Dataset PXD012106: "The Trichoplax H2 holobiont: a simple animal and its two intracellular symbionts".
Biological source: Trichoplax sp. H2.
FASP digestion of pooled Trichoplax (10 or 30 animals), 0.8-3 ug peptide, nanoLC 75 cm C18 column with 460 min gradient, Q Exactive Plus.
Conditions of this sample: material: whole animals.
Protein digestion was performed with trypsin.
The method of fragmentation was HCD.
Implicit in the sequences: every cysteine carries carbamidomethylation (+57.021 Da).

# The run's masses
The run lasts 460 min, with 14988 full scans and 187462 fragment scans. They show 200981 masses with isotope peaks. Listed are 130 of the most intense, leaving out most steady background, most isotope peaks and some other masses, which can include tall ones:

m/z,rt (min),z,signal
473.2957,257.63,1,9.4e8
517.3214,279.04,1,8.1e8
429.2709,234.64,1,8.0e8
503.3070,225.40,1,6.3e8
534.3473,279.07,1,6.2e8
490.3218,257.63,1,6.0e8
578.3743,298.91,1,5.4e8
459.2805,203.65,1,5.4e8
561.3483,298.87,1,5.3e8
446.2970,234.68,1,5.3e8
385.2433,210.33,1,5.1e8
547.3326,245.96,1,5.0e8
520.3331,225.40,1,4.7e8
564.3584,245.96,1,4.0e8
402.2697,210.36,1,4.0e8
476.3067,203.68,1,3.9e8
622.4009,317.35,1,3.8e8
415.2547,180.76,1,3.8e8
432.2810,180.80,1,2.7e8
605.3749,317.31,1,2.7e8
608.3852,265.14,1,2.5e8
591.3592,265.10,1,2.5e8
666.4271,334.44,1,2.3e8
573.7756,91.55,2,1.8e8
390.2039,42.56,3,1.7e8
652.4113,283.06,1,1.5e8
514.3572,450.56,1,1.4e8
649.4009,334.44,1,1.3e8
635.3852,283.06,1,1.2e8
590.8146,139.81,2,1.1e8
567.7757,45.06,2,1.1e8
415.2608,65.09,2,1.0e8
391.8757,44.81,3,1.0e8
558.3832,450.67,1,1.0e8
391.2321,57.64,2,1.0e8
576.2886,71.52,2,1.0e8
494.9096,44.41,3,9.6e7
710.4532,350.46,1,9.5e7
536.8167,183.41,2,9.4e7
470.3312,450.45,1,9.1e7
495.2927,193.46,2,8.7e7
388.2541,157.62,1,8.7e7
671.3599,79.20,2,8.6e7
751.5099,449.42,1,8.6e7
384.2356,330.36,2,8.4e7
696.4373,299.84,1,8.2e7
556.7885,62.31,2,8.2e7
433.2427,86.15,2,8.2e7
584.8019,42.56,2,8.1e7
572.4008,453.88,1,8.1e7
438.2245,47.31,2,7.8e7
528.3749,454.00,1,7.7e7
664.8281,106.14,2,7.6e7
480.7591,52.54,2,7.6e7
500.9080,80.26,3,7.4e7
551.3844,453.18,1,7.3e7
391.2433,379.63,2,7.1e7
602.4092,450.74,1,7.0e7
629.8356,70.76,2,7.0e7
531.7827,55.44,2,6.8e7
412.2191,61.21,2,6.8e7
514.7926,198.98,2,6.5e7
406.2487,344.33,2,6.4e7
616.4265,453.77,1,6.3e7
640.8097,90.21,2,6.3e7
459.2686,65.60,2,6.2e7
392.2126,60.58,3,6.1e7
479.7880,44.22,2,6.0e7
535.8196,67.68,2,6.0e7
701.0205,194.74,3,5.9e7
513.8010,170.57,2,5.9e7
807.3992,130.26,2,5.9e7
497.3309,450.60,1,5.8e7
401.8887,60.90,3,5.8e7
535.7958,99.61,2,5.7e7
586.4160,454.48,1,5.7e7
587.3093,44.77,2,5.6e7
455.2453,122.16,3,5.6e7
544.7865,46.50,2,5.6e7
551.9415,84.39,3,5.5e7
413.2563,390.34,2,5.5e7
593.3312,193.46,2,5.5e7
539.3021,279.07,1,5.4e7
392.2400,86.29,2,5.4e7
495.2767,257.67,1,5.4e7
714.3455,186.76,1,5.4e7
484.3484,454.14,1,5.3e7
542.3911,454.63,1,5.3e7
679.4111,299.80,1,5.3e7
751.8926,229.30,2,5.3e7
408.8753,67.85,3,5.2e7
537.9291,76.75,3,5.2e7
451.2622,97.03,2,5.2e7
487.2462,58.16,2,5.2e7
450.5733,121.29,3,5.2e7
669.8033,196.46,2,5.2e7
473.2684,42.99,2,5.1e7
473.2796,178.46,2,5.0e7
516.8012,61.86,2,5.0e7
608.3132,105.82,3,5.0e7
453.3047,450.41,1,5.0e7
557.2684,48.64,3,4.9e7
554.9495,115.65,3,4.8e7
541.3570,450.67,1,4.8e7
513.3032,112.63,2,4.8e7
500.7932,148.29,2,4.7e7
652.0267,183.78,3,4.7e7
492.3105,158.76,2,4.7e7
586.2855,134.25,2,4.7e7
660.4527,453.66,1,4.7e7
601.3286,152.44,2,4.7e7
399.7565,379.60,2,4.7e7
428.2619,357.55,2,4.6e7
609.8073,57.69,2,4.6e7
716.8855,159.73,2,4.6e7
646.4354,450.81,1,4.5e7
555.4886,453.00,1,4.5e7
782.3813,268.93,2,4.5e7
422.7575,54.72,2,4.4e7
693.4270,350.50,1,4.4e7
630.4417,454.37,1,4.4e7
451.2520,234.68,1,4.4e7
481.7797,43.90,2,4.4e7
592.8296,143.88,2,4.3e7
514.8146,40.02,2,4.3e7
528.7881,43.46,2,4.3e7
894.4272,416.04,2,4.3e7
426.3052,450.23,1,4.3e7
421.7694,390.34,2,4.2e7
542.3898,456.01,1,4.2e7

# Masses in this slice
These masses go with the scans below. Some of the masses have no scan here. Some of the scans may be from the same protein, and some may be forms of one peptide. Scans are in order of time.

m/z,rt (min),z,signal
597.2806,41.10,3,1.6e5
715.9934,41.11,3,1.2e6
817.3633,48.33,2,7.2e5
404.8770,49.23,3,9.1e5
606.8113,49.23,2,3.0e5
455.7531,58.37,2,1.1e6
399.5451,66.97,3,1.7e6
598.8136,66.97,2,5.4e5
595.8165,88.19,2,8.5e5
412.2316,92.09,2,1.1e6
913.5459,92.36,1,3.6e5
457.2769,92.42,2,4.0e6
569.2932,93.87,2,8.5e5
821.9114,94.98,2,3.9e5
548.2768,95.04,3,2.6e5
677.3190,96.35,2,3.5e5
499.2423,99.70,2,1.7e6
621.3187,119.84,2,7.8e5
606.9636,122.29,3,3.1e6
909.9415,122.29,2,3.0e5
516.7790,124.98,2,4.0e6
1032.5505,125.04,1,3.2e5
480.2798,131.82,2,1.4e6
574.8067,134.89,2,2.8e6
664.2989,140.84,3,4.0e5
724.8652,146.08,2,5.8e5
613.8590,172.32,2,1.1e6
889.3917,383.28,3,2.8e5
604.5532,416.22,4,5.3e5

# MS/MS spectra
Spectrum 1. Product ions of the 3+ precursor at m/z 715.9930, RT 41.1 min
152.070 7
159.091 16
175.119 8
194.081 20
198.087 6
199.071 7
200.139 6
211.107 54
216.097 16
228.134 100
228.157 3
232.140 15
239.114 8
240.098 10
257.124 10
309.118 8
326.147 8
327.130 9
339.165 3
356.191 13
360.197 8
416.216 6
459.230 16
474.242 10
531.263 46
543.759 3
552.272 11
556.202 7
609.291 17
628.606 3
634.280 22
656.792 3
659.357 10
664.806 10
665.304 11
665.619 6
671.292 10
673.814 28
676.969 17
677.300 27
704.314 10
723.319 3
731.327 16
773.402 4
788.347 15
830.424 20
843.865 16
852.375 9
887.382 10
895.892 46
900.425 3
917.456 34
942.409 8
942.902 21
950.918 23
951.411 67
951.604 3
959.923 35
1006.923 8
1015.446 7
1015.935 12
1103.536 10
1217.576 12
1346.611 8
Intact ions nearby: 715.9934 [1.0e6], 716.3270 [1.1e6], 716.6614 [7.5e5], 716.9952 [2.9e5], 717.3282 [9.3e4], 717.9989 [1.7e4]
Matched peaks:
159.091,immonium W
175.119,y1
198.087,int QS-H2O
200.139,a2
211.107,b2-NH3
216.097,int QS
228.134,b2
232.140,y2
257.124,int QQ
339.165,b3-NH3
356.191,b3
360.197,y3
459.230,y9++
474.242,y4
531.263,y5
543.759,y10-NH3++
552.272,y10++
609.291,y11++
659.357,y6
664.806,y12-H2O++
665.304,y12-NH3++
673.814,y12++
731.327,y13++
773.402,y7
788.347,y14++
830.424,y8
843.865,y15-NH3++
852.375,y15++
887.382,y16-NH3++
895.892,y16++
900.425,y9-NH3
917.456,y9
950.918,y17-H2O++
951.411,y17-NH3++
959.923,y17++
1015.446,y18-NH3++
1103.536,y10
1217.576,y11
1346.611,y12
Top hit: VQQSQNDENWSGNKGNQGR
P(correct): 0.99
Could also be: none
From: Eukaryotic translation initiation factor 3 subunit C (TRIADDRAFT_57236, B3RYW2, Trichoplax adhaerens)

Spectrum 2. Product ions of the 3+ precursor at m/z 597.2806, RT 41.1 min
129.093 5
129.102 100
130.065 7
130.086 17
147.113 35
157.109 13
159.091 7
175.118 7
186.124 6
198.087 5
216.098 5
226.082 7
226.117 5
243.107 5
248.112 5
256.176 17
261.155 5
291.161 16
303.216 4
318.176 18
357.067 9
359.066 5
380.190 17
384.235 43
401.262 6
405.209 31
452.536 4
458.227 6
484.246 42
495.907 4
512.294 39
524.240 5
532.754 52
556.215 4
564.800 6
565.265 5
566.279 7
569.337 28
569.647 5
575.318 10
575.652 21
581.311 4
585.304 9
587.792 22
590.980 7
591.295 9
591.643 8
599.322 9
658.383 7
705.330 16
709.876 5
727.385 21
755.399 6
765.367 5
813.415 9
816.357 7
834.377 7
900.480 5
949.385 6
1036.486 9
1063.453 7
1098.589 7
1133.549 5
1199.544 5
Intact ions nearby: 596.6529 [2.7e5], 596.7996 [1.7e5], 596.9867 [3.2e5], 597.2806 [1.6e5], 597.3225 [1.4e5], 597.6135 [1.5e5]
Matched peaks:
129.102,y1-H2O
130.086,y1-NH3
147.113,y1
159.091,immonium W
256.176,b2
261.155,y2
291.161,b5-H2O++
318.176,y3
384.235,b3
405.209,y4
512.294,b4
581.311,b5-H2O
591.295,y5
599.322,b5
705.330,y6
727.385,b6
816.357,y7-H2O
834.377,y7
1063.453,y9
1199.544,b10
Top hit: RVQQSQNDENWSGNK
P(correct): 0.99
Could also be: none
From: Eukaryotic translation initiation factor 3 subunit C (TRIADDRAFT_57236, B3RYW2, Trichoplax adhaerens)

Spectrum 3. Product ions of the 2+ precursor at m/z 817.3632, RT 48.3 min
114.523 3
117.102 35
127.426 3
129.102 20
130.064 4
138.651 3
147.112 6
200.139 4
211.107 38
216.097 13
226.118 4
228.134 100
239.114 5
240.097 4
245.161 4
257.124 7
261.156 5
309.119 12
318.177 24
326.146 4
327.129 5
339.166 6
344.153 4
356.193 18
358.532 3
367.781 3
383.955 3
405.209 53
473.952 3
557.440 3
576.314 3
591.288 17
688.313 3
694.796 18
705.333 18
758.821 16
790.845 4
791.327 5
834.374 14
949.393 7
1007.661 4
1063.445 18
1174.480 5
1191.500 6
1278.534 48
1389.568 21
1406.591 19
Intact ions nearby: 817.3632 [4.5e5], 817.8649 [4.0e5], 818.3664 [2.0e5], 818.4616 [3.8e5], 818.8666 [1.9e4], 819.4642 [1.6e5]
Relative to scan 2, this peptide measures about 156.11 Da lighter. The peaks in common include scan 2's y1, y2, y3, y4, y5, y6, y7 and y9. Moved by the same mass: scan 2's b3 to 228.134 (b2 here), b4 to 356.193 (b3 here).
Matched peaks:
129.102,y1-H2O
147.112,y1
200.139,a2
211.107,b2-NH3
216.097,int QS
228.134,b2
257.124,int QQ
261.156,y2
318.177,y3
339.166,b3-NH3
356.193,b3
405.209,y4
591.288,y5
694.796,y12-H2O++
705.333,y6
758.821,y13-H2O++
834.374,y7
949.393,y8
1063.445,y9
1174.480,y10-NH3
1191.500,y10
1278.534,y11
1389.568,y12-NH3
1406.591,y12
Top hit: VQQSQNDENWSGNK
P(correct): 0.99
Could also be: none
From: Eukaryotic translation initiation factor 3 subunit C (TRIADDRAFT_57236, B3RYW2, Trichoplax adhaerens)

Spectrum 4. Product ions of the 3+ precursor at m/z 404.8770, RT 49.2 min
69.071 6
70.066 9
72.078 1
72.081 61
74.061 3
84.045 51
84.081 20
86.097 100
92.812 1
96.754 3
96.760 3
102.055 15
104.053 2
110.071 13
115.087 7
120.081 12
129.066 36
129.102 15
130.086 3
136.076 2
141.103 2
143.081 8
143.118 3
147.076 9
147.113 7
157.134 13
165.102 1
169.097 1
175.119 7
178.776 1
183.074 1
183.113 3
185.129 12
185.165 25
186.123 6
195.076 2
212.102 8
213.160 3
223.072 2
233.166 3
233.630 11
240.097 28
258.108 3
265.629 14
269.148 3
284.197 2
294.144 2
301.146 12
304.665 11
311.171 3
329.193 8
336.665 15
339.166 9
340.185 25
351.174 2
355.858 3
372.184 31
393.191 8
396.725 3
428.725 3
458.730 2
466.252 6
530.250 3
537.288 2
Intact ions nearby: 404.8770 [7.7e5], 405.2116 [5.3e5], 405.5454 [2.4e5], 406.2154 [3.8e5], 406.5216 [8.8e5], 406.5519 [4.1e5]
Matched peaks:
72.081,immonium V
84.045,immonium E-H2O
86.097,immonium L/I
102.055,a1
104.053,immonium M
110.071,immonium H
115.087,int AA-CO
143.081,int AA
157.134,int IA-CO
175.119,y1
185.129,int IA
185.165,int VI-CO
213.160,int VI
233.630,y4-CH4SO++
240.097,b2-H2O
258.108,b2
265.629,y4++
269.148,y5-CH4SO++
284.197,int VIA
301.146,y5++
304.665,y6-CH4SO++
329.193,y3-CH4SO
336.665,y6++
339.166,b3-H2O
340.185,y7-CH4SO++
372.184,y7++
393.191,y3
396.725,y8-CH4SO++
428.725,y8++
466.252,y4-CH4SO
530.250,y4
537.288,y5-CH4SO
Top hit: EQVIAAAHAM[Oxidation]R
P(correct): 0.99
Could also be: none
From: Eukaryotic translation initiation factor 3 subunit C (TRIADDRAFT_57236, B3RYW2, Trichoplax adhaerens)

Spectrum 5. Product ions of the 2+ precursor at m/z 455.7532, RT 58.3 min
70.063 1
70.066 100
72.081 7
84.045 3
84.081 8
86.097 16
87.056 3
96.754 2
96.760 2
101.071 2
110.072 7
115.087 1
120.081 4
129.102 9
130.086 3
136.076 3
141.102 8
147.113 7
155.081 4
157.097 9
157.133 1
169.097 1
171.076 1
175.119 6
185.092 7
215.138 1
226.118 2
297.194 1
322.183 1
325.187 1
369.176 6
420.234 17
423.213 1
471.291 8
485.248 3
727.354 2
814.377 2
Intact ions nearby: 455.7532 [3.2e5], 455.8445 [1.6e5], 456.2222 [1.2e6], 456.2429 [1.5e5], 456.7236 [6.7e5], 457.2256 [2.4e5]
Matched peaks:
70.066,immonium P
72.081,immonium V
84.045,immonium Q-NH3
84.081,immonium K-NH3
101.071,immonium Q
129.102,y1-H2O
130.086,y1-NH3
141.102,a2
147.113,y1
155.081,int PG
157.097,int GV
169.097,b2
226.118,b3
297.194,a4
325.187,b4
369.176,int PGVD
420.234,y8++
471.291,y4
Top hit: APGVDPQVK
P(correct): 0.99
Could also be: none
From: CCR4-NOT transcription complex subunit 2 (TRIADDRAFT_51117, B3SC17, Trichoplax adhaerens)

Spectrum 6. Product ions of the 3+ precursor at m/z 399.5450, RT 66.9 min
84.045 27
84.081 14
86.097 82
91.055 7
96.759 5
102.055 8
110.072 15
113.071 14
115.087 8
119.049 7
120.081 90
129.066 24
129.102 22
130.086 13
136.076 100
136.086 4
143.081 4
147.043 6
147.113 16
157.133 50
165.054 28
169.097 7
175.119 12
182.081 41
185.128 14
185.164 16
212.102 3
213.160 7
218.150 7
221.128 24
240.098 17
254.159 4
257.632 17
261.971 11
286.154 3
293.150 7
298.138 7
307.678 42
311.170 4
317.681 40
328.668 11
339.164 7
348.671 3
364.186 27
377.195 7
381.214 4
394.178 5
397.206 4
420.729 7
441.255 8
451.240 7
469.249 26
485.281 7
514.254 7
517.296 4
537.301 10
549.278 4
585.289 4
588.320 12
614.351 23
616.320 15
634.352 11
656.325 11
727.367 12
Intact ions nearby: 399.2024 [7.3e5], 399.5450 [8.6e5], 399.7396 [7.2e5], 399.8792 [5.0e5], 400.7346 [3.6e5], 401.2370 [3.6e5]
Against scan 4, this peptide measures about 16.00 Da lighter. The peaks in common include that scan's y1. Moved by the same mass, divided by the ion's charge: scan 4's y3 to 377.195, y4 to 514.254, y4++ to 257.632, y5++ to 293.150, y6++ to 328.668.
Matched peaks:
84.045,immonium E-H2O
86.097,immonium L/I
102.055,a1
110.072,immonium H
175.119,y1
240.098,b2-H2O
257.632,y4++
293.150,y5++
328.668,y6++
339.164,b3-H2O
364.186,y7++
377.195,y3
420.729,y8++
514.254,y4
585.289,y5
656.325,y6
727.367,y7
Top hit: EQVIAAAHAMR
P(correct): 0.99
Could also be: none
From: Eukaryotic translation initiation factor 3 subunit C (TRIADDRAFT_57236, B3RYW2, Trichoplax adhaerens)

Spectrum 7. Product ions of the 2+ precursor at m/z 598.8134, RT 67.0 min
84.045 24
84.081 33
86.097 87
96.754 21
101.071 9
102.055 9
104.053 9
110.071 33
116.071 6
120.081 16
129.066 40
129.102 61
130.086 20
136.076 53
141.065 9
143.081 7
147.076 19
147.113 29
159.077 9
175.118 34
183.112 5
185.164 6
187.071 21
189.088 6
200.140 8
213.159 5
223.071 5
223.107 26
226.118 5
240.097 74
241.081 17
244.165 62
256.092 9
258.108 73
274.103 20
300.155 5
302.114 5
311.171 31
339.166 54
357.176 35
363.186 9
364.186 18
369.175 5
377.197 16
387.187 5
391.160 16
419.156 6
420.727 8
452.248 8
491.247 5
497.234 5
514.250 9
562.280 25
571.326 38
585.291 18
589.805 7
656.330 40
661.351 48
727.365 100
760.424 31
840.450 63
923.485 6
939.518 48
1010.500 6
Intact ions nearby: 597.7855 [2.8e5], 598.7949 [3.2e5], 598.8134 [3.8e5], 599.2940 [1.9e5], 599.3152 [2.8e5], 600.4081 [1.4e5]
The same neutral mass as scan 6, in a different charge state and at about the same time. Recurring here: that scan's y1, y3, y4, y5, y6, y7, y7++ and y8++.
Matched peaks:
84.045,immonium E-H2O
86.097,immonium L/I
101.071,immonium Q
102.055,a1
104.053,immonium M
110.071,immonium H
143.081,int AA
175.118,y1
185.164,int VI-CO
213.159,int VI
240.097,b2-H2O
241.081,b2-NH3
258.108,b2
339.166,b3-H2O
357.176,b3
364.186,y7++
377.197,y3
420.727,y8++
452.248,b4-H2O
514.250,y4
585.291,y5
589.805,prec-H2O++
656.330,y6
727.365,y7
840.450,y8
939.518,y9
Top hit: EQVIAAAHAMR
P(correct): 0.99
Could also be: none
From: Eukaryotic translation initiation factor 3 subunit C (TRIADDRAFT_57236, B3RYW2, Trichoplax adhaerens)

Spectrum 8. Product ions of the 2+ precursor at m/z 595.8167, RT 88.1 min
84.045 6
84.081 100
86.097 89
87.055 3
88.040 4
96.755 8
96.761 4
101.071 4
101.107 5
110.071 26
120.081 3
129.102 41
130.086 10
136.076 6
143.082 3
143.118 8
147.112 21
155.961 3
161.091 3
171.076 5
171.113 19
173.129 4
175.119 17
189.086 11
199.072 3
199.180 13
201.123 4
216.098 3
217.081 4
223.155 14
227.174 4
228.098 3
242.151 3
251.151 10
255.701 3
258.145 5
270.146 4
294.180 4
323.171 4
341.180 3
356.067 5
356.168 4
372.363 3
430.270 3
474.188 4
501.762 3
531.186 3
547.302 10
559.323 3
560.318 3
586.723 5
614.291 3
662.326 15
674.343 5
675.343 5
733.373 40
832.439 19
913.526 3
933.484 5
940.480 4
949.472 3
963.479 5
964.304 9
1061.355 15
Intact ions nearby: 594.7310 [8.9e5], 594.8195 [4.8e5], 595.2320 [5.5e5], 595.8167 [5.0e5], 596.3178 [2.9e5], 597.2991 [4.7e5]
Matched peaks:
84.045,immonium E-H2O
84.081,immonium K-NH3
86.097,immonium L/I
88.040,immonium D
101.107,immonium K
129.102,y1-H2O
130.086,y1-NH3
143.118,a2
147.112,y1
171.113,b2
258.145,b3
341.180,b4-H2O
501.762,y10-H2O++
547.302,y5
662.326,y6
733.373,y7
832.439,y8
933.484,y9
Top hit: LGSTVADSEAIK
P(correct): 0.99
Could also be: none
From: non-specific serine/threonine protein kinase (TRIADDRAFT_28822, B3S4J8, Trichoplax adhaerens)

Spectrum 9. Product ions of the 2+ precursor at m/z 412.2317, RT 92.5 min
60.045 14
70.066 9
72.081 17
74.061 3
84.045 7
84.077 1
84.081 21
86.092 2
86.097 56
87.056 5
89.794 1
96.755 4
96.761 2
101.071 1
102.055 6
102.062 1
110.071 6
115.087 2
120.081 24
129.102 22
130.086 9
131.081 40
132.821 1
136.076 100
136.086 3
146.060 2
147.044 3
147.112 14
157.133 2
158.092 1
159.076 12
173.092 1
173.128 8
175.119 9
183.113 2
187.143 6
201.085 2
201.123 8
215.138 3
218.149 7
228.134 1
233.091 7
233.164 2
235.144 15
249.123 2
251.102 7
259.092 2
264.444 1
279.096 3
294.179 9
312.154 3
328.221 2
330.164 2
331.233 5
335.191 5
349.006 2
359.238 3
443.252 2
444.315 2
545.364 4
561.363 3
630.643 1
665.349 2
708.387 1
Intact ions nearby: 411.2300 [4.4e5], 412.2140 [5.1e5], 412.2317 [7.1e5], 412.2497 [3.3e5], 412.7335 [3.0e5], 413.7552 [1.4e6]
Matched peaks:
74.061,immonium T
84.081,immonium K-NH3
86.097,immonium L/I
129.102,y1-H2O
130.086,y1-NH3
136.076,immonium Y
147.112,y1
187.143,int TL-CO
201.123,y2-NH3
215.138,int TL
218.149,y2
251.102,a2
279.096,b2
312.154,int DTL-H2O
328.221,int TLL
330.164,int DTL
331.233,y3
444.315,y4
545.364,y5
Top hit: YDTLLAK
P(correct): 0.98
Could also be: none
From: Eukaryotic translation initiation factor 3 subunit C (TRIADDRAFT_57236, B3RYW2, Trichoplax adhaerens)

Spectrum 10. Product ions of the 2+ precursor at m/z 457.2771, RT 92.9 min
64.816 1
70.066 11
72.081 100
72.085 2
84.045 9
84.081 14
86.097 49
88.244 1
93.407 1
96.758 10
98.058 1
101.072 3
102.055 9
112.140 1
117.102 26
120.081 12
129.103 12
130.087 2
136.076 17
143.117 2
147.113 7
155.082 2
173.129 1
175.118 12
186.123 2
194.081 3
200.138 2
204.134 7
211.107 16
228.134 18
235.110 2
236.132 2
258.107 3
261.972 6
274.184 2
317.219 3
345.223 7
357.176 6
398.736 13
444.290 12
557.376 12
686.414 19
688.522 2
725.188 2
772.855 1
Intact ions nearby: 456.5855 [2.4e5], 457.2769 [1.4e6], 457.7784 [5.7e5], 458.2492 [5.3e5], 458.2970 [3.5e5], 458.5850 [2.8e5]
Matched peaks:
72.081,immonium V
84.045,immonium E-H2O
86.097,immonium L/I
101.072,immonium Q
102.055,immonium E
175.118,y1
200.138,a2
211.107,b2-NH3
228.134,b2
258.107,int QE
274.184,y2
345.223,y3
357.176,b3
398.736,y7-H2O++
444.290,y4
557.376,y5
686.414,y6
Top hit: VQEIVAVR
P(correct): 0.99
Could also be: none
From: Eukaryotic translation initiation factor 3 subunit C (TRIADDRAFT_57236, B3RYW2, Trichoplax adhaerens)

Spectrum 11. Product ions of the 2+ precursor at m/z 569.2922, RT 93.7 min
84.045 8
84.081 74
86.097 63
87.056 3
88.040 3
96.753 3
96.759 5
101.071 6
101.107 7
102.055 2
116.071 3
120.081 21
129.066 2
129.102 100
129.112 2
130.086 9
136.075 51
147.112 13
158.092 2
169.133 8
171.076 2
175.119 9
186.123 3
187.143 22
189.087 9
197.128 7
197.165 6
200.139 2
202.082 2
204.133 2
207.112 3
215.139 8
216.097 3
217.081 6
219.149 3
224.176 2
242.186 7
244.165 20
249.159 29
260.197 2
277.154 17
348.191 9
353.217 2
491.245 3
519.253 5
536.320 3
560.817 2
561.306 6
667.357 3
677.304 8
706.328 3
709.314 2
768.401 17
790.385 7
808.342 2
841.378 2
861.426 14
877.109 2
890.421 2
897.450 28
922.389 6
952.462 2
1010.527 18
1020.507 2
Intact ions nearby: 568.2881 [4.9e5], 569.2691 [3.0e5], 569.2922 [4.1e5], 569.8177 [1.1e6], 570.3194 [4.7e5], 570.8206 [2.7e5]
Matched peaks:
84.045,immonium E-H2O
84.081,immonium K-NH3
86.097,immonium L/I
87.056,immonium N
88.040,immonium D
101.107,immonium K
102.055,immonium E
129.102,y1-H2O
130.086,y1-NH3
136.075,immonium Y
147.112,y1
249.159,a2
277.154,b2
348.191,b3
491.245,y4
677.304,y6
790.385,y7
861.426,y8
Top hit: IYALADTNEK
P(correct): 0.99
Could also be: none
From: Eukaryotic translation initiation factor 3 subunit C (TRIADDRAFT_57236, B3RYW2, Trichoplax adhaerens)
Apparently also in the isolation window: KLETMYVVR (2+), giving y1 175.119, b2 242.186, y4 536.320, y5 667.357, y6 768.401, y7 897.450, y8 1010.527

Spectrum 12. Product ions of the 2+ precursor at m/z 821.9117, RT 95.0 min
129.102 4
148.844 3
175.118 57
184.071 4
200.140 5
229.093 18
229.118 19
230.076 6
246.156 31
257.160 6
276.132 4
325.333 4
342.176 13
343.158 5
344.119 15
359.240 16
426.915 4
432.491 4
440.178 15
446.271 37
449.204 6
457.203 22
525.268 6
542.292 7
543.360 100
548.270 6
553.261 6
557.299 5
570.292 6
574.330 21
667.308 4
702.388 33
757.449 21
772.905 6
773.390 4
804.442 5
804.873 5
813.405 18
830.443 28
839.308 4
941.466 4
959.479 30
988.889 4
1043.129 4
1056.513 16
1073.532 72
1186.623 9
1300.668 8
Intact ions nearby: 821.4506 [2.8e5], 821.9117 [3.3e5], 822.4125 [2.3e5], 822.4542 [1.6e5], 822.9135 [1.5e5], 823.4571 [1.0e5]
Matched peaks:
175.118,y1
229.093,int NN
229.118,b2
230.076,int DN
246.156,y2
342.176,int NNL
343.158,b3
344.119,int DNN
359.240,y3
440.178,b4-NH3
446.271,y4
457.203,b4
542.292,a5
553.261,b5-NH3
557.299,y5-NH3
570.292,b5
574.330,y5
667.308,b6-NH3
702.388,y6
813.405,prec-NH3++
830.443,y7
959.479,y8
1056.513,y9-NH3
1073.532,y9
1186.623,y10
1300.668,y11
Top hit: IDNNLNEQQQSLAR
P(correct): 0.99
Could also be: none
From: GST N-terminal domain-containing protein (TRIADDRAFT_5603, B3S4C4, Trichoplax adhaerens)

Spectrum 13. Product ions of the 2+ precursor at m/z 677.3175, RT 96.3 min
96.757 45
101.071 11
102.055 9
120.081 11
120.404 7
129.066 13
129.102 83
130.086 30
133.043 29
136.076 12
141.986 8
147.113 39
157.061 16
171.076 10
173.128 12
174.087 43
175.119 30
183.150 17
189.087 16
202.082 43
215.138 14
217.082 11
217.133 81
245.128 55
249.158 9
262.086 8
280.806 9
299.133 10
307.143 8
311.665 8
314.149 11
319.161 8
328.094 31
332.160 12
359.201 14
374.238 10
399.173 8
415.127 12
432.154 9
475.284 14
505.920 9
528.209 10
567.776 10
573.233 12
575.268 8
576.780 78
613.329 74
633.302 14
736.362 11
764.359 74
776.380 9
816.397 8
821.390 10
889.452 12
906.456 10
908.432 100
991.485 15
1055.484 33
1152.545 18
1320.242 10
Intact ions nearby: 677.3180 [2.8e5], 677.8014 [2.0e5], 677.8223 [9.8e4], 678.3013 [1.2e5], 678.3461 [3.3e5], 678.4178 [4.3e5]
Matched peaks:
120.081,immonium F
129.102,y1-H2O
130.086,y1-NH3
147.113,y1
174.087,a2
202.082,b2
299.133,b3
314.149,int SPF-H2O
319.161,y3
332.160,int SPF
567.776,y11-H2O++
576.780,y11++
821.390,y8
908.432,y9
1055.484,y10
1152.545,y11
Top hit: NSPFSSTSNLGDK
P(correct): 0.99
Could also be: none
From: Bromodomain adjacent to zinc finger domain protein 1A (TRIADDRAFT_61269, B3SAI3, Trichoplax adhaerens)

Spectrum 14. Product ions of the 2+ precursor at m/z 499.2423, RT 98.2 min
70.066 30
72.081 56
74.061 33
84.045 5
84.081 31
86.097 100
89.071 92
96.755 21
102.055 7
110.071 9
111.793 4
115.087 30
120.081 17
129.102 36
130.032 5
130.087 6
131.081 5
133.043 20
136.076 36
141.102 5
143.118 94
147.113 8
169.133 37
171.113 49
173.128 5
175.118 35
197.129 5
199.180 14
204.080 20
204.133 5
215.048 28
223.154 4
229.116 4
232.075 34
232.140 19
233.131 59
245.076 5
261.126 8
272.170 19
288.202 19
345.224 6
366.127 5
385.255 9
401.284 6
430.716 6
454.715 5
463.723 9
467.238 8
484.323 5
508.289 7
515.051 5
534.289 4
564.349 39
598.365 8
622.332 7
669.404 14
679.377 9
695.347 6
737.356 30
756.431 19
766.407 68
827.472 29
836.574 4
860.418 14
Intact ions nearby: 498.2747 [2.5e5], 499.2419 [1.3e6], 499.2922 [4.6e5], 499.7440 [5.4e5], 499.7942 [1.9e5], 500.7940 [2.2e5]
Matched peaks:
86.097,immonium L/I
133.043,immonium C(cam)
136.076,immonium Y
175.118,y1
204.080,a2
232.075,b2
288.202,y2
366.127,int SDY
401.284,y3
454.715,y7-H2O++
463.723,y7++
564.349,y4
679.377,y5
766.407,y6
Top hit: ACSDYILR
P(correct): 0.99
Could also be: none
From: Eukaryotic translation initiation factor 3 subunit C (TRIADDRAFT_57236, B3RYW2, Trichoplax adhaerens)

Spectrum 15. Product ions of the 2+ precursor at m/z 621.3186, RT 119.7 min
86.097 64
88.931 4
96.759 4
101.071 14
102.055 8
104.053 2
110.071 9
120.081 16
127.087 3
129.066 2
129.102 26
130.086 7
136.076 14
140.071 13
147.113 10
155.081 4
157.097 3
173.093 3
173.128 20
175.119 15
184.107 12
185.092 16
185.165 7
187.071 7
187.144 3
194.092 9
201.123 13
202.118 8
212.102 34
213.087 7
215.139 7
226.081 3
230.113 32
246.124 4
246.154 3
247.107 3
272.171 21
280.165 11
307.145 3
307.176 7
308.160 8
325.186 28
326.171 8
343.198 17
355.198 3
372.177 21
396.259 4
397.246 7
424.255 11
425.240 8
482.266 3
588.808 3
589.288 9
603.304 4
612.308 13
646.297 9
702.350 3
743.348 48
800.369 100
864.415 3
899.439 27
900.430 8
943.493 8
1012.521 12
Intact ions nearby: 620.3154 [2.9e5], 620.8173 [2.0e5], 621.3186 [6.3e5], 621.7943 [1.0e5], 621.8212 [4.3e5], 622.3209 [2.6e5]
Matched peaks:
86.097,immonium L/I
101.071,a1
102.055,immonium E
104.053,immonium M
127.087,int GP-CO
129.102,int VG-CO
155.081,int GP
157.097,int VG
175.119,y1
187.144,int TL-CO
202.118,a2
212.102,b2-H2O
213.087,b2-NH3
215.139,int TL
230.113,b2
325.186,b3-H2O
326.171,b3-NH3
343.198,b3
372.177,y6++
424.255,b4-H2O
425.240,b4-NH3
612.308,prec-H2O++
646.297,y5
743.348,y6
800.369,y7
899.439,y8
1012.521,y9
Top hit: QTLVGPPENMR
P(correct): 0.99
Could also be: none
From: Eukaryotic translation initiation factor 3 subunit C (TRIADDRAFT_57236, B3RYW2, Trichoplax adhaerens)

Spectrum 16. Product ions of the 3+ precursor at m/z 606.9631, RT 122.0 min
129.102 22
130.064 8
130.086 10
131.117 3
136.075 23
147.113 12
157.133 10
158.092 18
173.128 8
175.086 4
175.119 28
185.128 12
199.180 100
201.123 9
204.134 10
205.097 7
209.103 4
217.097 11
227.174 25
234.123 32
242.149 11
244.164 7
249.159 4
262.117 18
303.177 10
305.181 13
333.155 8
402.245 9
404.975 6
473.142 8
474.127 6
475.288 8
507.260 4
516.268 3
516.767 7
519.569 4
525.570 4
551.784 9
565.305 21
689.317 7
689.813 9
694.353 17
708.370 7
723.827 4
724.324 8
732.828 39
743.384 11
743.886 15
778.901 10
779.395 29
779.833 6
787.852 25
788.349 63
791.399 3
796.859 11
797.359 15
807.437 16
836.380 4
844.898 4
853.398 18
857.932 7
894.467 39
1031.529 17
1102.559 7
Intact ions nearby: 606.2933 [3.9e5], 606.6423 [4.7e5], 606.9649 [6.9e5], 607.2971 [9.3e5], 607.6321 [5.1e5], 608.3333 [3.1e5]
Matched peaks:
136.075,immonium Y
158.092,y1-NH3
173.128,int SL-CO
175.119,y1
199.180,a2
201.123,int SL
209.103,int AH
227.174,b2
242.149,int LQ
303.177,y2
402.245,y3
507.260,y8-H2O++
516.268,y8++
551.784,y9++
565.305,y4
689.317,y11++
689.813,y11++ isotope
694.353,y5
723.827,y12-H2O++
724.324,y12-NH3++
732.828,y12++
787.852,y13-H2O++
788.349,b7
796.859,y13++
797.359,y13++ isotope
807.437,y6
844.898,y14-NH3++
853.398,y14++
894.467,y7
1031.529,y8
1102.559,y9
Top hit: ILQSCDAHSLEYVQR
P(correct): 0.99
Could also be: none
From: Eukaryotic translation initiation factor 3 subunit C (TRIADDRAFT_57236, B3RYW2, Trichoplax adhaerens)

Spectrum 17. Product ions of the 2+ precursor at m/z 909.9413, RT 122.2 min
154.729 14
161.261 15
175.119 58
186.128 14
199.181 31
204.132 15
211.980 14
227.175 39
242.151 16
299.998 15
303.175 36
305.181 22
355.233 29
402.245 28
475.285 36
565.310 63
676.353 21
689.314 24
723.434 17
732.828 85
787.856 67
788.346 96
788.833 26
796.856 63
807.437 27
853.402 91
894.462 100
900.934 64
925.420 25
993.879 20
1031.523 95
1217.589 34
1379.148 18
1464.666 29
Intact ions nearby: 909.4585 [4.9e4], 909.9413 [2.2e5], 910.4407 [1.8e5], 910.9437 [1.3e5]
The same neutral mass as scan 16, in a different charge state and at about the same time. Recurring here: that scan's y4, y6, y7, y8, y11++, y12++, y13++ and y14++.
Matched peaks:
175.119,y1
199.181,a2
227.175,b2
242.151,int LQ
303.175,y2
355.233,b3
402.245,y3
565.310,y4
689.314,y11++
732.828,y12++
787.856,y13-H2O++
796.856,y13++
807.437,y6
853.402,y14++
894.462,y7
900.934,prec-H2O++
925.420,b8
1031.523,y8
1217.589,y10
1464.666,y12
Top hit: ILQSCDAHSLEYVQR
P(correct): 0.99
Could also be: none
From: Eukaryotic translation initiation factor 3 subunit C (TRIADDRAFT_57236, B3RYW2, Trichoplax adhaerens)

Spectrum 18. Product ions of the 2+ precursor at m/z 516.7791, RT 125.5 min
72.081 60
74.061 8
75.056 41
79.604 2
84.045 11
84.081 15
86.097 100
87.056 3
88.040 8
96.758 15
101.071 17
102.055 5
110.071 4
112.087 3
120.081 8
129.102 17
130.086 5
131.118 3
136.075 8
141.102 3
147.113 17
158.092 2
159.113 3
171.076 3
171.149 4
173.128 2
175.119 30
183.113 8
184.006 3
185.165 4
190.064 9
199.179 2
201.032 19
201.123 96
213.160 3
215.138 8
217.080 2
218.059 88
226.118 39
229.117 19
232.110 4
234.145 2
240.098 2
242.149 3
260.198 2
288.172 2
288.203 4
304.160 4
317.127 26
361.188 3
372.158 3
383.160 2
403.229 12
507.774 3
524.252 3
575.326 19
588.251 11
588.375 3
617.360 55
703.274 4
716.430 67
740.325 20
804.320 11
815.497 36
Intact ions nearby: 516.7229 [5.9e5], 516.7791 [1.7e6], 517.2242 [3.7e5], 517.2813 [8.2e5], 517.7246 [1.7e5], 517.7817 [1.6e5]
Matched peaks:
72.081,immonium V
74.061,immonium T
84.045,immonium E-H2O
86.097,immonium L/I
102.055,immonium E
112.087,immonium R-NH3
158.092,y1-NH3
173.128,int VT-CO
175.119,y1
183.113,int VT-H2O
185.165,int LV-CO
190.064,a2
201.123,int VT
213.160,int LV
215.138,int TL
218.059,b2
229.117,int VE
304.160,y2
317.127,b3
403.229,y3
507.774,prec-H2O++
617.360,y5
716.430,y6
815.497,y7
Top hit: GCVVTLVER
P(correct): 0.99
Could also be: none
From: Eukaryotic translation initiation factor 3 subunit C (TRIADDRAFT_57236, B3RYW2, Trichoplax adhaerens)

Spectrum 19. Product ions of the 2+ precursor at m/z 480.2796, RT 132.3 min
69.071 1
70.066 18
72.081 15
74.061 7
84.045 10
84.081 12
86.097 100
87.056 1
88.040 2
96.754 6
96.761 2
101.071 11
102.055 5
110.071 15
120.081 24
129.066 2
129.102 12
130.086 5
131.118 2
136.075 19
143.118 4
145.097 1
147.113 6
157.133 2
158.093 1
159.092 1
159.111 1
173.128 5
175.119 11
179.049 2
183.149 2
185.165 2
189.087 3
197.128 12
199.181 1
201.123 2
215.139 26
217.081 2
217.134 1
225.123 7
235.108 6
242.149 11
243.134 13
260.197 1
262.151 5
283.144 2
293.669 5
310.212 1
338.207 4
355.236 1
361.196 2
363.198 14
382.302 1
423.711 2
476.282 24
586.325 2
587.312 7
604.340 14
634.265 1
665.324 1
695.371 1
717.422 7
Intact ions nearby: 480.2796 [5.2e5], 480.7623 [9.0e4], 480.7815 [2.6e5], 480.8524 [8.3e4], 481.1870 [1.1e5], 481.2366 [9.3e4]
Matched peaks:
74.061,immonium T
84.045,immonium E-H2O
86.097,immonium L/I
101.071,immonium Q
102.055,a1
158.093,y1-NH3
175.119,y1
189.087,int TS
215.139,a2
225.123,b2-H2O
242.149,int LQ
243.134,b2
262.151,y2
293.669,y5-H2O++
338.207,b3-H2O
355.236,int LLQ
363.198,y3
476.282,y4
586.325,y5-H2O
587.312,y5-NH3
604.340,y5
717.422,y6
Top hit: ELLQITSR
P(correct): 0.99
Could also be: none
From: Eukaryotic translation initiation factor 3 subunit C (TRIADDRAFT_57236, B3RYW2, Trichoplax adhaerens)

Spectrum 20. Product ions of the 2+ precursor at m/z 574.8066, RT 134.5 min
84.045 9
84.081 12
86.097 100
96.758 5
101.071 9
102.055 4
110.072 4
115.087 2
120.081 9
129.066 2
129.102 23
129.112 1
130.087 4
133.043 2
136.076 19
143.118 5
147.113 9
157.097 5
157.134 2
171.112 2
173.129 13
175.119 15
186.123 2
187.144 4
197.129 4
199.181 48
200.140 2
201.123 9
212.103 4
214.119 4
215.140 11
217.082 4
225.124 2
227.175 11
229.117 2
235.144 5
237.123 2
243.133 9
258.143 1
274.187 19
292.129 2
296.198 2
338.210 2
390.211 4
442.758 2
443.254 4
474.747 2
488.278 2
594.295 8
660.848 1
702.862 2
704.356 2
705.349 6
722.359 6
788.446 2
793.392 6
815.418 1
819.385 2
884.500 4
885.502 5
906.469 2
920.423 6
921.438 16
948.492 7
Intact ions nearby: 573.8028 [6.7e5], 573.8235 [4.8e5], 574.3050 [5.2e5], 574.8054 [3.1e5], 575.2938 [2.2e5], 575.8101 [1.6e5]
Matched peaks:
84.045,immonium E-H2O
86.097,immonium L/I
101.071,immonium Q
102.055,a1
120.081,immonium F
129.112,immonium R
175.119,y1
215.140,a2
225.124,b2-H2O
243.133,b2
292.129,int GFS
338.210,b3-H2O
390.211,y3
594.295,y5
704.356,y6-H2O
722.359,y6
793.392,y7
906.469,y8
Top hit: ELLAQGFSQR
P(correct): 0.99
Could also be: none
From: Eukaryotic translation initiation factor 3 subunit C (TRIADDRAFT_57236, B3RYW2, Trichoplax adhaerens)

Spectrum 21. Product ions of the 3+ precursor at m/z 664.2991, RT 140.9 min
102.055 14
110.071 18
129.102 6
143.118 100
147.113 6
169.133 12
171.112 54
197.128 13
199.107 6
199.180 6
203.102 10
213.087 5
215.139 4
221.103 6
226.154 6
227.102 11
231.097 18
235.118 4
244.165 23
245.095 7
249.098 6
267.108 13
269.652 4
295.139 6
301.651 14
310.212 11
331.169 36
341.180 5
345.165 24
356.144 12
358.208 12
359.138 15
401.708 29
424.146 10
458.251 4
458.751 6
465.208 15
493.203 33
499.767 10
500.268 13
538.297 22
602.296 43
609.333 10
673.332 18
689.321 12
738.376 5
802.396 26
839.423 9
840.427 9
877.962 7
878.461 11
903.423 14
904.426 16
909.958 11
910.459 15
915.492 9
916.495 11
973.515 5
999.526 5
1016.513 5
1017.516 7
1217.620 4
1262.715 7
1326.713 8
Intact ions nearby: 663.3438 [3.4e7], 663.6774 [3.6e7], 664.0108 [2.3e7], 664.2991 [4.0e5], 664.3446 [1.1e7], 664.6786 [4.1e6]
Matched peaks:
102.055,immonium E
197.128,b2-H2O
215.139,b2
310.212,b3-H2O
602.296,b5
689.321,b6
Top hit: TILCNSMVWTCEYTGR
P(correct): 0.60
Could also be: other (confidence 0.40)
From: Bromodomain adjacent to zinc finger domain protein 1A (TRIADDRAFT_61269, B3SAI3, Trichoplax adhaerens), if the peptide is right

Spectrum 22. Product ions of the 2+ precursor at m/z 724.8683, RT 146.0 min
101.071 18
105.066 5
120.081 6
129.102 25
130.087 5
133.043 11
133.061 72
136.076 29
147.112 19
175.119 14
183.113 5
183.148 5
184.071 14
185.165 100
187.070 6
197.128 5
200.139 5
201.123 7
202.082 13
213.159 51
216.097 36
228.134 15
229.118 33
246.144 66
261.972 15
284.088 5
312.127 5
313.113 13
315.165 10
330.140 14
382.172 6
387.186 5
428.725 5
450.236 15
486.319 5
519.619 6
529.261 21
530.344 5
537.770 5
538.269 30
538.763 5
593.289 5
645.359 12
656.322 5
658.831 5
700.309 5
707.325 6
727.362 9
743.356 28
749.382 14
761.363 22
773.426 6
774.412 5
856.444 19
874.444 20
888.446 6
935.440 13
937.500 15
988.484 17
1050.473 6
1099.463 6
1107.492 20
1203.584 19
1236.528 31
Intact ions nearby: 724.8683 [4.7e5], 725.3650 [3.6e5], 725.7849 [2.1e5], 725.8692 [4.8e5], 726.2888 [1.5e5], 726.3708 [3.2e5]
Matched peaks:
101.071,immonium Q
133.061,y1
183.148,a2
228.134,y2-H2O
229.118,y2-NH3
246.144,y2
312.127,int NSQ-H2O
315.165,int SIN
330.140,int NSQ
387.186,int PSTT
656.322,b7-H2O
743.356,b8-H2O
761.363,b8
856.444,b9-H2O
874.444,b9
988.484,b10
1203.584,b12
Top hit: IPSTTSSSINSQLN
P(correct): 0.90
Could also be: none
From: CCR4-NOT transcription complex subunit 2 (TRIADDRAFT_51117, B3SC17, Trichoplax adhaerens)

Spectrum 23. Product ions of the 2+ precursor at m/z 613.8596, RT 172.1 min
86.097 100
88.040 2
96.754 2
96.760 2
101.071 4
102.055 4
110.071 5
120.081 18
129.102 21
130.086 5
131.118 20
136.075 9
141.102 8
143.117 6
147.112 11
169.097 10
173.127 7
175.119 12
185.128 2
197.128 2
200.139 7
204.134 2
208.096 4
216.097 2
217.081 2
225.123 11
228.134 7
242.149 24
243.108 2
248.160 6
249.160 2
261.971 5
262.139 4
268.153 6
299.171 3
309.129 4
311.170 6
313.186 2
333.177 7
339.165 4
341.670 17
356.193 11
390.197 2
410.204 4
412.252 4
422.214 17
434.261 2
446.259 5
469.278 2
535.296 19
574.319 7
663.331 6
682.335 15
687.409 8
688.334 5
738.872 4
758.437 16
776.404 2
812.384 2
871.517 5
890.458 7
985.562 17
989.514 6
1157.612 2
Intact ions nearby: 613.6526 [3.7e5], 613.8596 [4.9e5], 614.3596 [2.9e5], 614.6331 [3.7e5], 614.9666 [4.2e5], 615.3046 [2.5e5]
Matched peaks:
86.097,immonium L/I
88.040,immonium D
101.071,immonium Q
129.102,y1-H2O
130.086,y1-NH3
147.112,y1
185.128,int LA
200.139,int NL-CO
225.123,b2-NH3
228.134,int NL
242.149,b2
243.108,int QN
262.139,y2
299.171,int NLA
313.186,int AIQ
333.177,y3
339.165,b3-NH3
356.193,b3
412.252,int NLAI
446.259,y4
469.278,b4
574.319,y5
687.409,y6
758.437,y7
871.517,y8
985.562,y9
Top hit: LQNLAIQIADK
P(correct): 0.99
Could also be: none
From: Eukaryotic translation initiation factor 3 subunit C (TRIADDRAFT_57236, B3RYW2, Trichoplax adhaerens)
Apparently also in the isolation window: HGNLLM[Oxidation]PAVNINDSVTK (3+), giving y2 248.160, b3 309.129, b4 422.214, y4 434.261, b5 535.296, y6 663.331, b6 682.335, y8 890.458, y11 1157.612

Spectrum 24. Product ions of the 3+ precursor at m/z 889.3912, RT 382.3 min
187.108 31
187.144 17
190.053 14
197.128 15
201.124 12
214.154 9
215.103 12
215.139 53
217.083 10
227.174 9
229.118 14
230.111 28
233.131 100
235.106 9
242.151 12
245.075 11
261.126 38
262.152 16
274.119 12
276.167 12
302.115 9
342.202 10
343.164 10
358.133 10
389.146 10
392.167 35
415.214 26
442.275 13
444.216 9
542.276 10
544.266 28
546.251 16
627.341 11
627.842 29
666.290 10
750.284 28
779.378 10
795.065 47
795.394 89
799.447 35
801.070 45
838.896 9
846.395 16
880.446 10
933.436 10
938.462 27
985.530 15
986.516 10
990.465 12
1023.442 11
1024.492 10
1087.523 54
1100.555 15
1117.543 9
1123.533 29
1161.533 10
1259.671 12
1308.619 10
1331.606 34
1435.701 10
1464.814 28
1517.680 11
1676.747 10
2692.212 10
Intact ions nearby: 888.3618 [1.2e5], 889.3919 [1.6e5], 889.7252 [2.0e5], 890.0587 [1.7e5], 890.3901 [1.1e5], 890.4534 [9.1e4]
Matched peaks:
197.128,b2-CH4SO
233.131,a2
261.126,b2
389.146,int SWD
392.167,b3
415.214,y3
544.266,y9++
546.251,y4
666.290,y11++
750.284,b6
990.465,y8
1087.523,y9
1331.606,y11
1517.680,y12
Top hit: M[Oxidation]IMNDELQASWDEPTETLMMHK
P(correct): 0.85
Could also be: other (confidence 0.15)
From: Eukaryotic translation initiation factor 3 subunit C (TRIADDRAFT_57236, B3RYW2, Trichoplax adhaerens)

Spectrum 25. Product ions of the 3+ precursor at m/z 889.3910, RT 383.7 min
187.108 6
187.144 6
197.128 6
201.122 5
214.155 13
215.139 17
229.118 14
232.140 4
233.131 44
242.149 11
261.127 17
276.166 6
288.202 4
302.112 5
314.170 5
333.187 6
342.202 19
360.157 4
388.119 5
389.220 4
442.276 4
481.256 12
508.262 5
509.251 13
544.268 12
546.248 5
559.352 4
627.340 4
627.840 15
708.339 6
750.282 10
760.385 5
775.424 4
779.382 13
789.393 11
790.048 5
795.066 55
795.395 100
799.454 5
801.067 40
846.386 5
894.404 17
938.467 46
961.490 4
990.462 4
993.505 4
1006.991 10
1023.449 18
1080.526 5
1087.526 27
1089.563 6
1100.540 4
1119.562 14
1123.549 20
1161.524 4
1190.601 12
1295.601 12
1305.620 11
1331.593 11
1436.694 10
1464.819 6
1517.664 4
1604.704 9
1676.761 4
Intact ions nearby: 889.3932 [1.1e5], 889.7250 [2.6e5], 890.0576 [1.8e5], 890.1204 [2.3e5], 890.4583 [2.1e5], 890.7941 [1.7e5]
The same precursor as scan 24. Recurring here: scan 24's b2, b6, y4, y8, y9, y9++, y11 and y12.
Matched peaks:
197.128,b2-CH4SO
233.131,a2
261.127,b2
544.268,y9++
546.248,y4
750.282,b6
760.385,y6
990.462,y8
1023.449,y17++
1087.526,y9
1331.593,y11
1517.664,y12
1604.704,y13
Top hit: M[Oxidation]IMNDELQASWDEPTETLMMHK
P(correct): 0.85
Could also be: other (confidence 0.15)
From: Eukaryotic translation initiation factor 3 subunit C (TRIADDRAFT_57236, B3RYW2, Trichoplax adhaerens)

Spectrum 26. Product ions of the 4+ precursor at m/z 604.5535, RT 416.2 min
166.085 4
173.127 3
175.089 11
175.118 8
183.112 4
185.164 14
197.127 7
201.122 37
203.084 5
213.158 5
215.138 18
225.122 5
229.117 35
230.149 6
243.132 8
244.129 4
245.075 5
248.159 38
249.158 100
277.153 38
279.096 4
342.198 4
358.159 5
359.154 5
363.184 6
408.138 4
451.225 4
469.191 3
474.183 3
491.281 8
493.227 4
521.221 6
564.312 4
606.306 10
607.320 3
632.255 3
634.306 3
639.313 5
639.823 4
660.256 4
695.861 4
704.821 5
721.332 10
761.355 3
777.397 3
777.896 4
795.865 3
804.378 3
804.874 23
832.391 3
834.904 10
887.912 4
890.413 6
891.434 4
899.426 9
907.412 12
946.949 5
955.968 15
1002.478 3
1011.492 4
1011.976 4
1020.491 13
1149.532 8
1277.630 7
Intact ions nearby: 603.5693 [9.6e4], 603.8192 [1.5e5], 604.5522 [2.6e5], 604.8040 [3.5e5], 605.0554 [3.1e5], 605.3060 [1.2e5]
Matched peaks:
185.164,int LV-CO
201.122,int VE-CO
213.158,int LV
215.138,int EL-CO
225.122,int EL-H2O
229.117,int VE
230.149,y2-H2O
243.132,int EL
244.129,int DK
245.075,int ED
248.159,y2
249.158,a2
277.153,b2
279.096,int DY
342.198,int LVE
358.159,int LED
359.154,int DDK
363.184,y3
408.138,int EDY
474.183,int DDKD
491.281,y4
521.221,int LEDY
606.306,y5
639.313,y10++
695.861,y11++
721.332,y6
777.397,y12++
777.896,y12++ isotope
834.904,y13++
890.413,y14-H2O++
899.426,y14++
907.412,y7
955.968,y15++
1002.478,y8-H2O
1011.492,y16-H2O++
1011.976,y16-NH3++
1020.491,y8
1149.532,y9
1277.630,y10
Top hit: YLVELEDYIKEIWDDKDTK
P(correct): 0.99
Could also be: none
From: Eukaryotic translation initiation factor 3 subunit C (TRIADDRAFT_57236, B3RYW2, Trichoplax adhaerens)

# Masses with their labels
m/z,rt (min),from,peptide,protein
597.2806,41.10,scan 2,RVQQSQNDENWSGNK,Eukaryotic translation initiation factor 3 subunit C (B3RYW2)
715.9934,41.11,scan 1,VQQSQNDENWSGNKGNQGR,Eukaryotic translation initiation factor 3 subunit C (B3RYW2)
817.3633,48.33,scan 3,VQQSQNDENWSGNK,Eukaryotic translation initiation factor 3 subunit C (B3RYW2)
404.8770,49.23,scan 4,EQVIAAAHAM[Oxidation]R,Eukaryotic translation initiation factor 3 subunit C (B3RYW2)
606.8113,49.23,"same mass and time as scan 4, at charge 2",EQVIAAAHAM[Oxidation]R,Eukaryotic translation initiation factor 3 subunit C (B3RYW2)
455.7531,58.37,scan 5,APGVDPQVK,CCR4-NOT transcription complex subunit 2 (B3SC17)
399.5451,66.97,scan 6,EQVIAAAHAMR,Eukaryotic translation initiation factor 3 subunit C (B3RYW2)
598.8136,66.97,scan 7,EQVIAAAHAMR,Eukaryotic translation initiation factor 3 subunit C (B3RYW2)
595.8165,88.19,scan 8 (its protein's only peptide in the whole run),LGSTVADSEAIK,non-specific serine/threonine protein kinase (B3S4J8) (rests on one peptide)
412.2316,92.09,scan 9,YDTLLAK,Eukaryotic translation initiation factor 3 subunit C (B3RYW2)
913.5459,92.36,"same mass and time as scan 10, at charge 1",VQEIVAVR,Eukaryotic translation initiation factor 3 subunit C (B3RYW2)
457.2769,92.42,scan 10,VQEIVAVR,Eukaryotic translation initiation factor 3 subunit C (B3RYW2)
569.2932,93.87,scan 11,IYALADTNEK,Eukaryotic translation initiation factor 3 subunit C (B3RYW2)
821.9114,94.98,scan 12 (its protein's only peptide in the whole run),IDNNLNEQQQSLAR,GST N-terminal domain-containing protein (B3S4C4) (rests on one peptide)
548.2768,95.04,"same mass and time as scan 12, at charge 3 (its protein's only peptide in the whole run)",IDNNLNEQQQSLAR,GST N-terminal domain-containing protein (B3S4C4) (rests on one peptide)
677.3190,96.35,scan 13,NSPFSSTSNLGDK,Bromodomain adjacent to zinc finger domain protein 1A (B3SAI3)
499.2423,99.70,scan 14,ACSDYILR,Eukaryotic translation initiation factor 3 subunit C (B3RYW2)
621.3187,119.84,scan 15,QTLVGPPENMR,Eukaryotic translation initiation factor 3 subunit C (B3RYW2)
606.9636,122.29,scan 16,ILQSCDAHSLEYVQR,Eukaryotic translation initiation factor 3 subunit C (B3RYW2)
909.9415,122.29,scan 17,ILQSCDAHSLEYVQR,Eukaryotic translation initiation factor 3 subunit C (B3RYW2)
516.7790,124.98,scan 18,GCVVTLVER,Eukaryotic translation initiation factor 3 subunit C (B3RYW2)
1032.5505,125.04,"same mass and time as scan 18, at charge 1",GCVVTLVER,Eukaryotic translation initiation factor 3 subunit C (B3RYW2)
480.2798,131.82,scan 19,ELLQITSR,Eukaryotic translation initiation factor 3 subunit C (B3RYW2)
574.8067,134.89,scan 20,ELLAQGFSQR,Eukaryotic translation initiation factor 3 subunit C (B3RYW2)
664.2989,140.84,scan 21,TILCNSMVWTCEYTGR (uncertain),"Bromodomain adjacent to zinc finger domain protein 1A (B3SAI3), if the peptide is right"
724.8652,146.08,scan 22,IPSTTSSSINSQLN,CCR4-NOT transcription complex subunit 2 (B3SC17)
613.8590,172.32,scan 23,LQNLAIQIADK,Eukaryotic translation initiation factor 3 subunit C (B3RYW2)
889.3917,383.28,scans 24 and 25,M[Oxidation]IMNDELQASWDEPTETLMMHK,Eukaryotic translation initiation factor 3 subunit C (B3RYW2)
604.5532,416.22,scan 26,YLVELEDYIKEIWDDKDTK,Eukaryotic translation initiation factor 3 subunit C (B3RYW2)

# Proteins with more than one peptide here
- Scans 1, 2, 3, 4, 6, 7, 9, 10, 11, 14, 15, 16, 17, 18, 19, 20, 23, 24, 25 and 26: 16 peptides of Eukaryotic translation initiation factor 3 subunit C (TRIADDRAFT_57236, B3RYW2, Trichoplax adhaerens). These scans cover residues 91-109, 291-298, 314-321, 401-409, 417-431, 474-480, 607-616, 685-706, 712-719, 782-803, 809-829 and 858-877 of its 893 residues.
- Scans 5 and 22: 2 peptides of CCR4-NOT transcription complex subunit 2 (TRIADDRAFT_51117, B3SC17, Trichoplax adhaerens). These scans cover residues 133-141 and 178-191 of its 191 residues.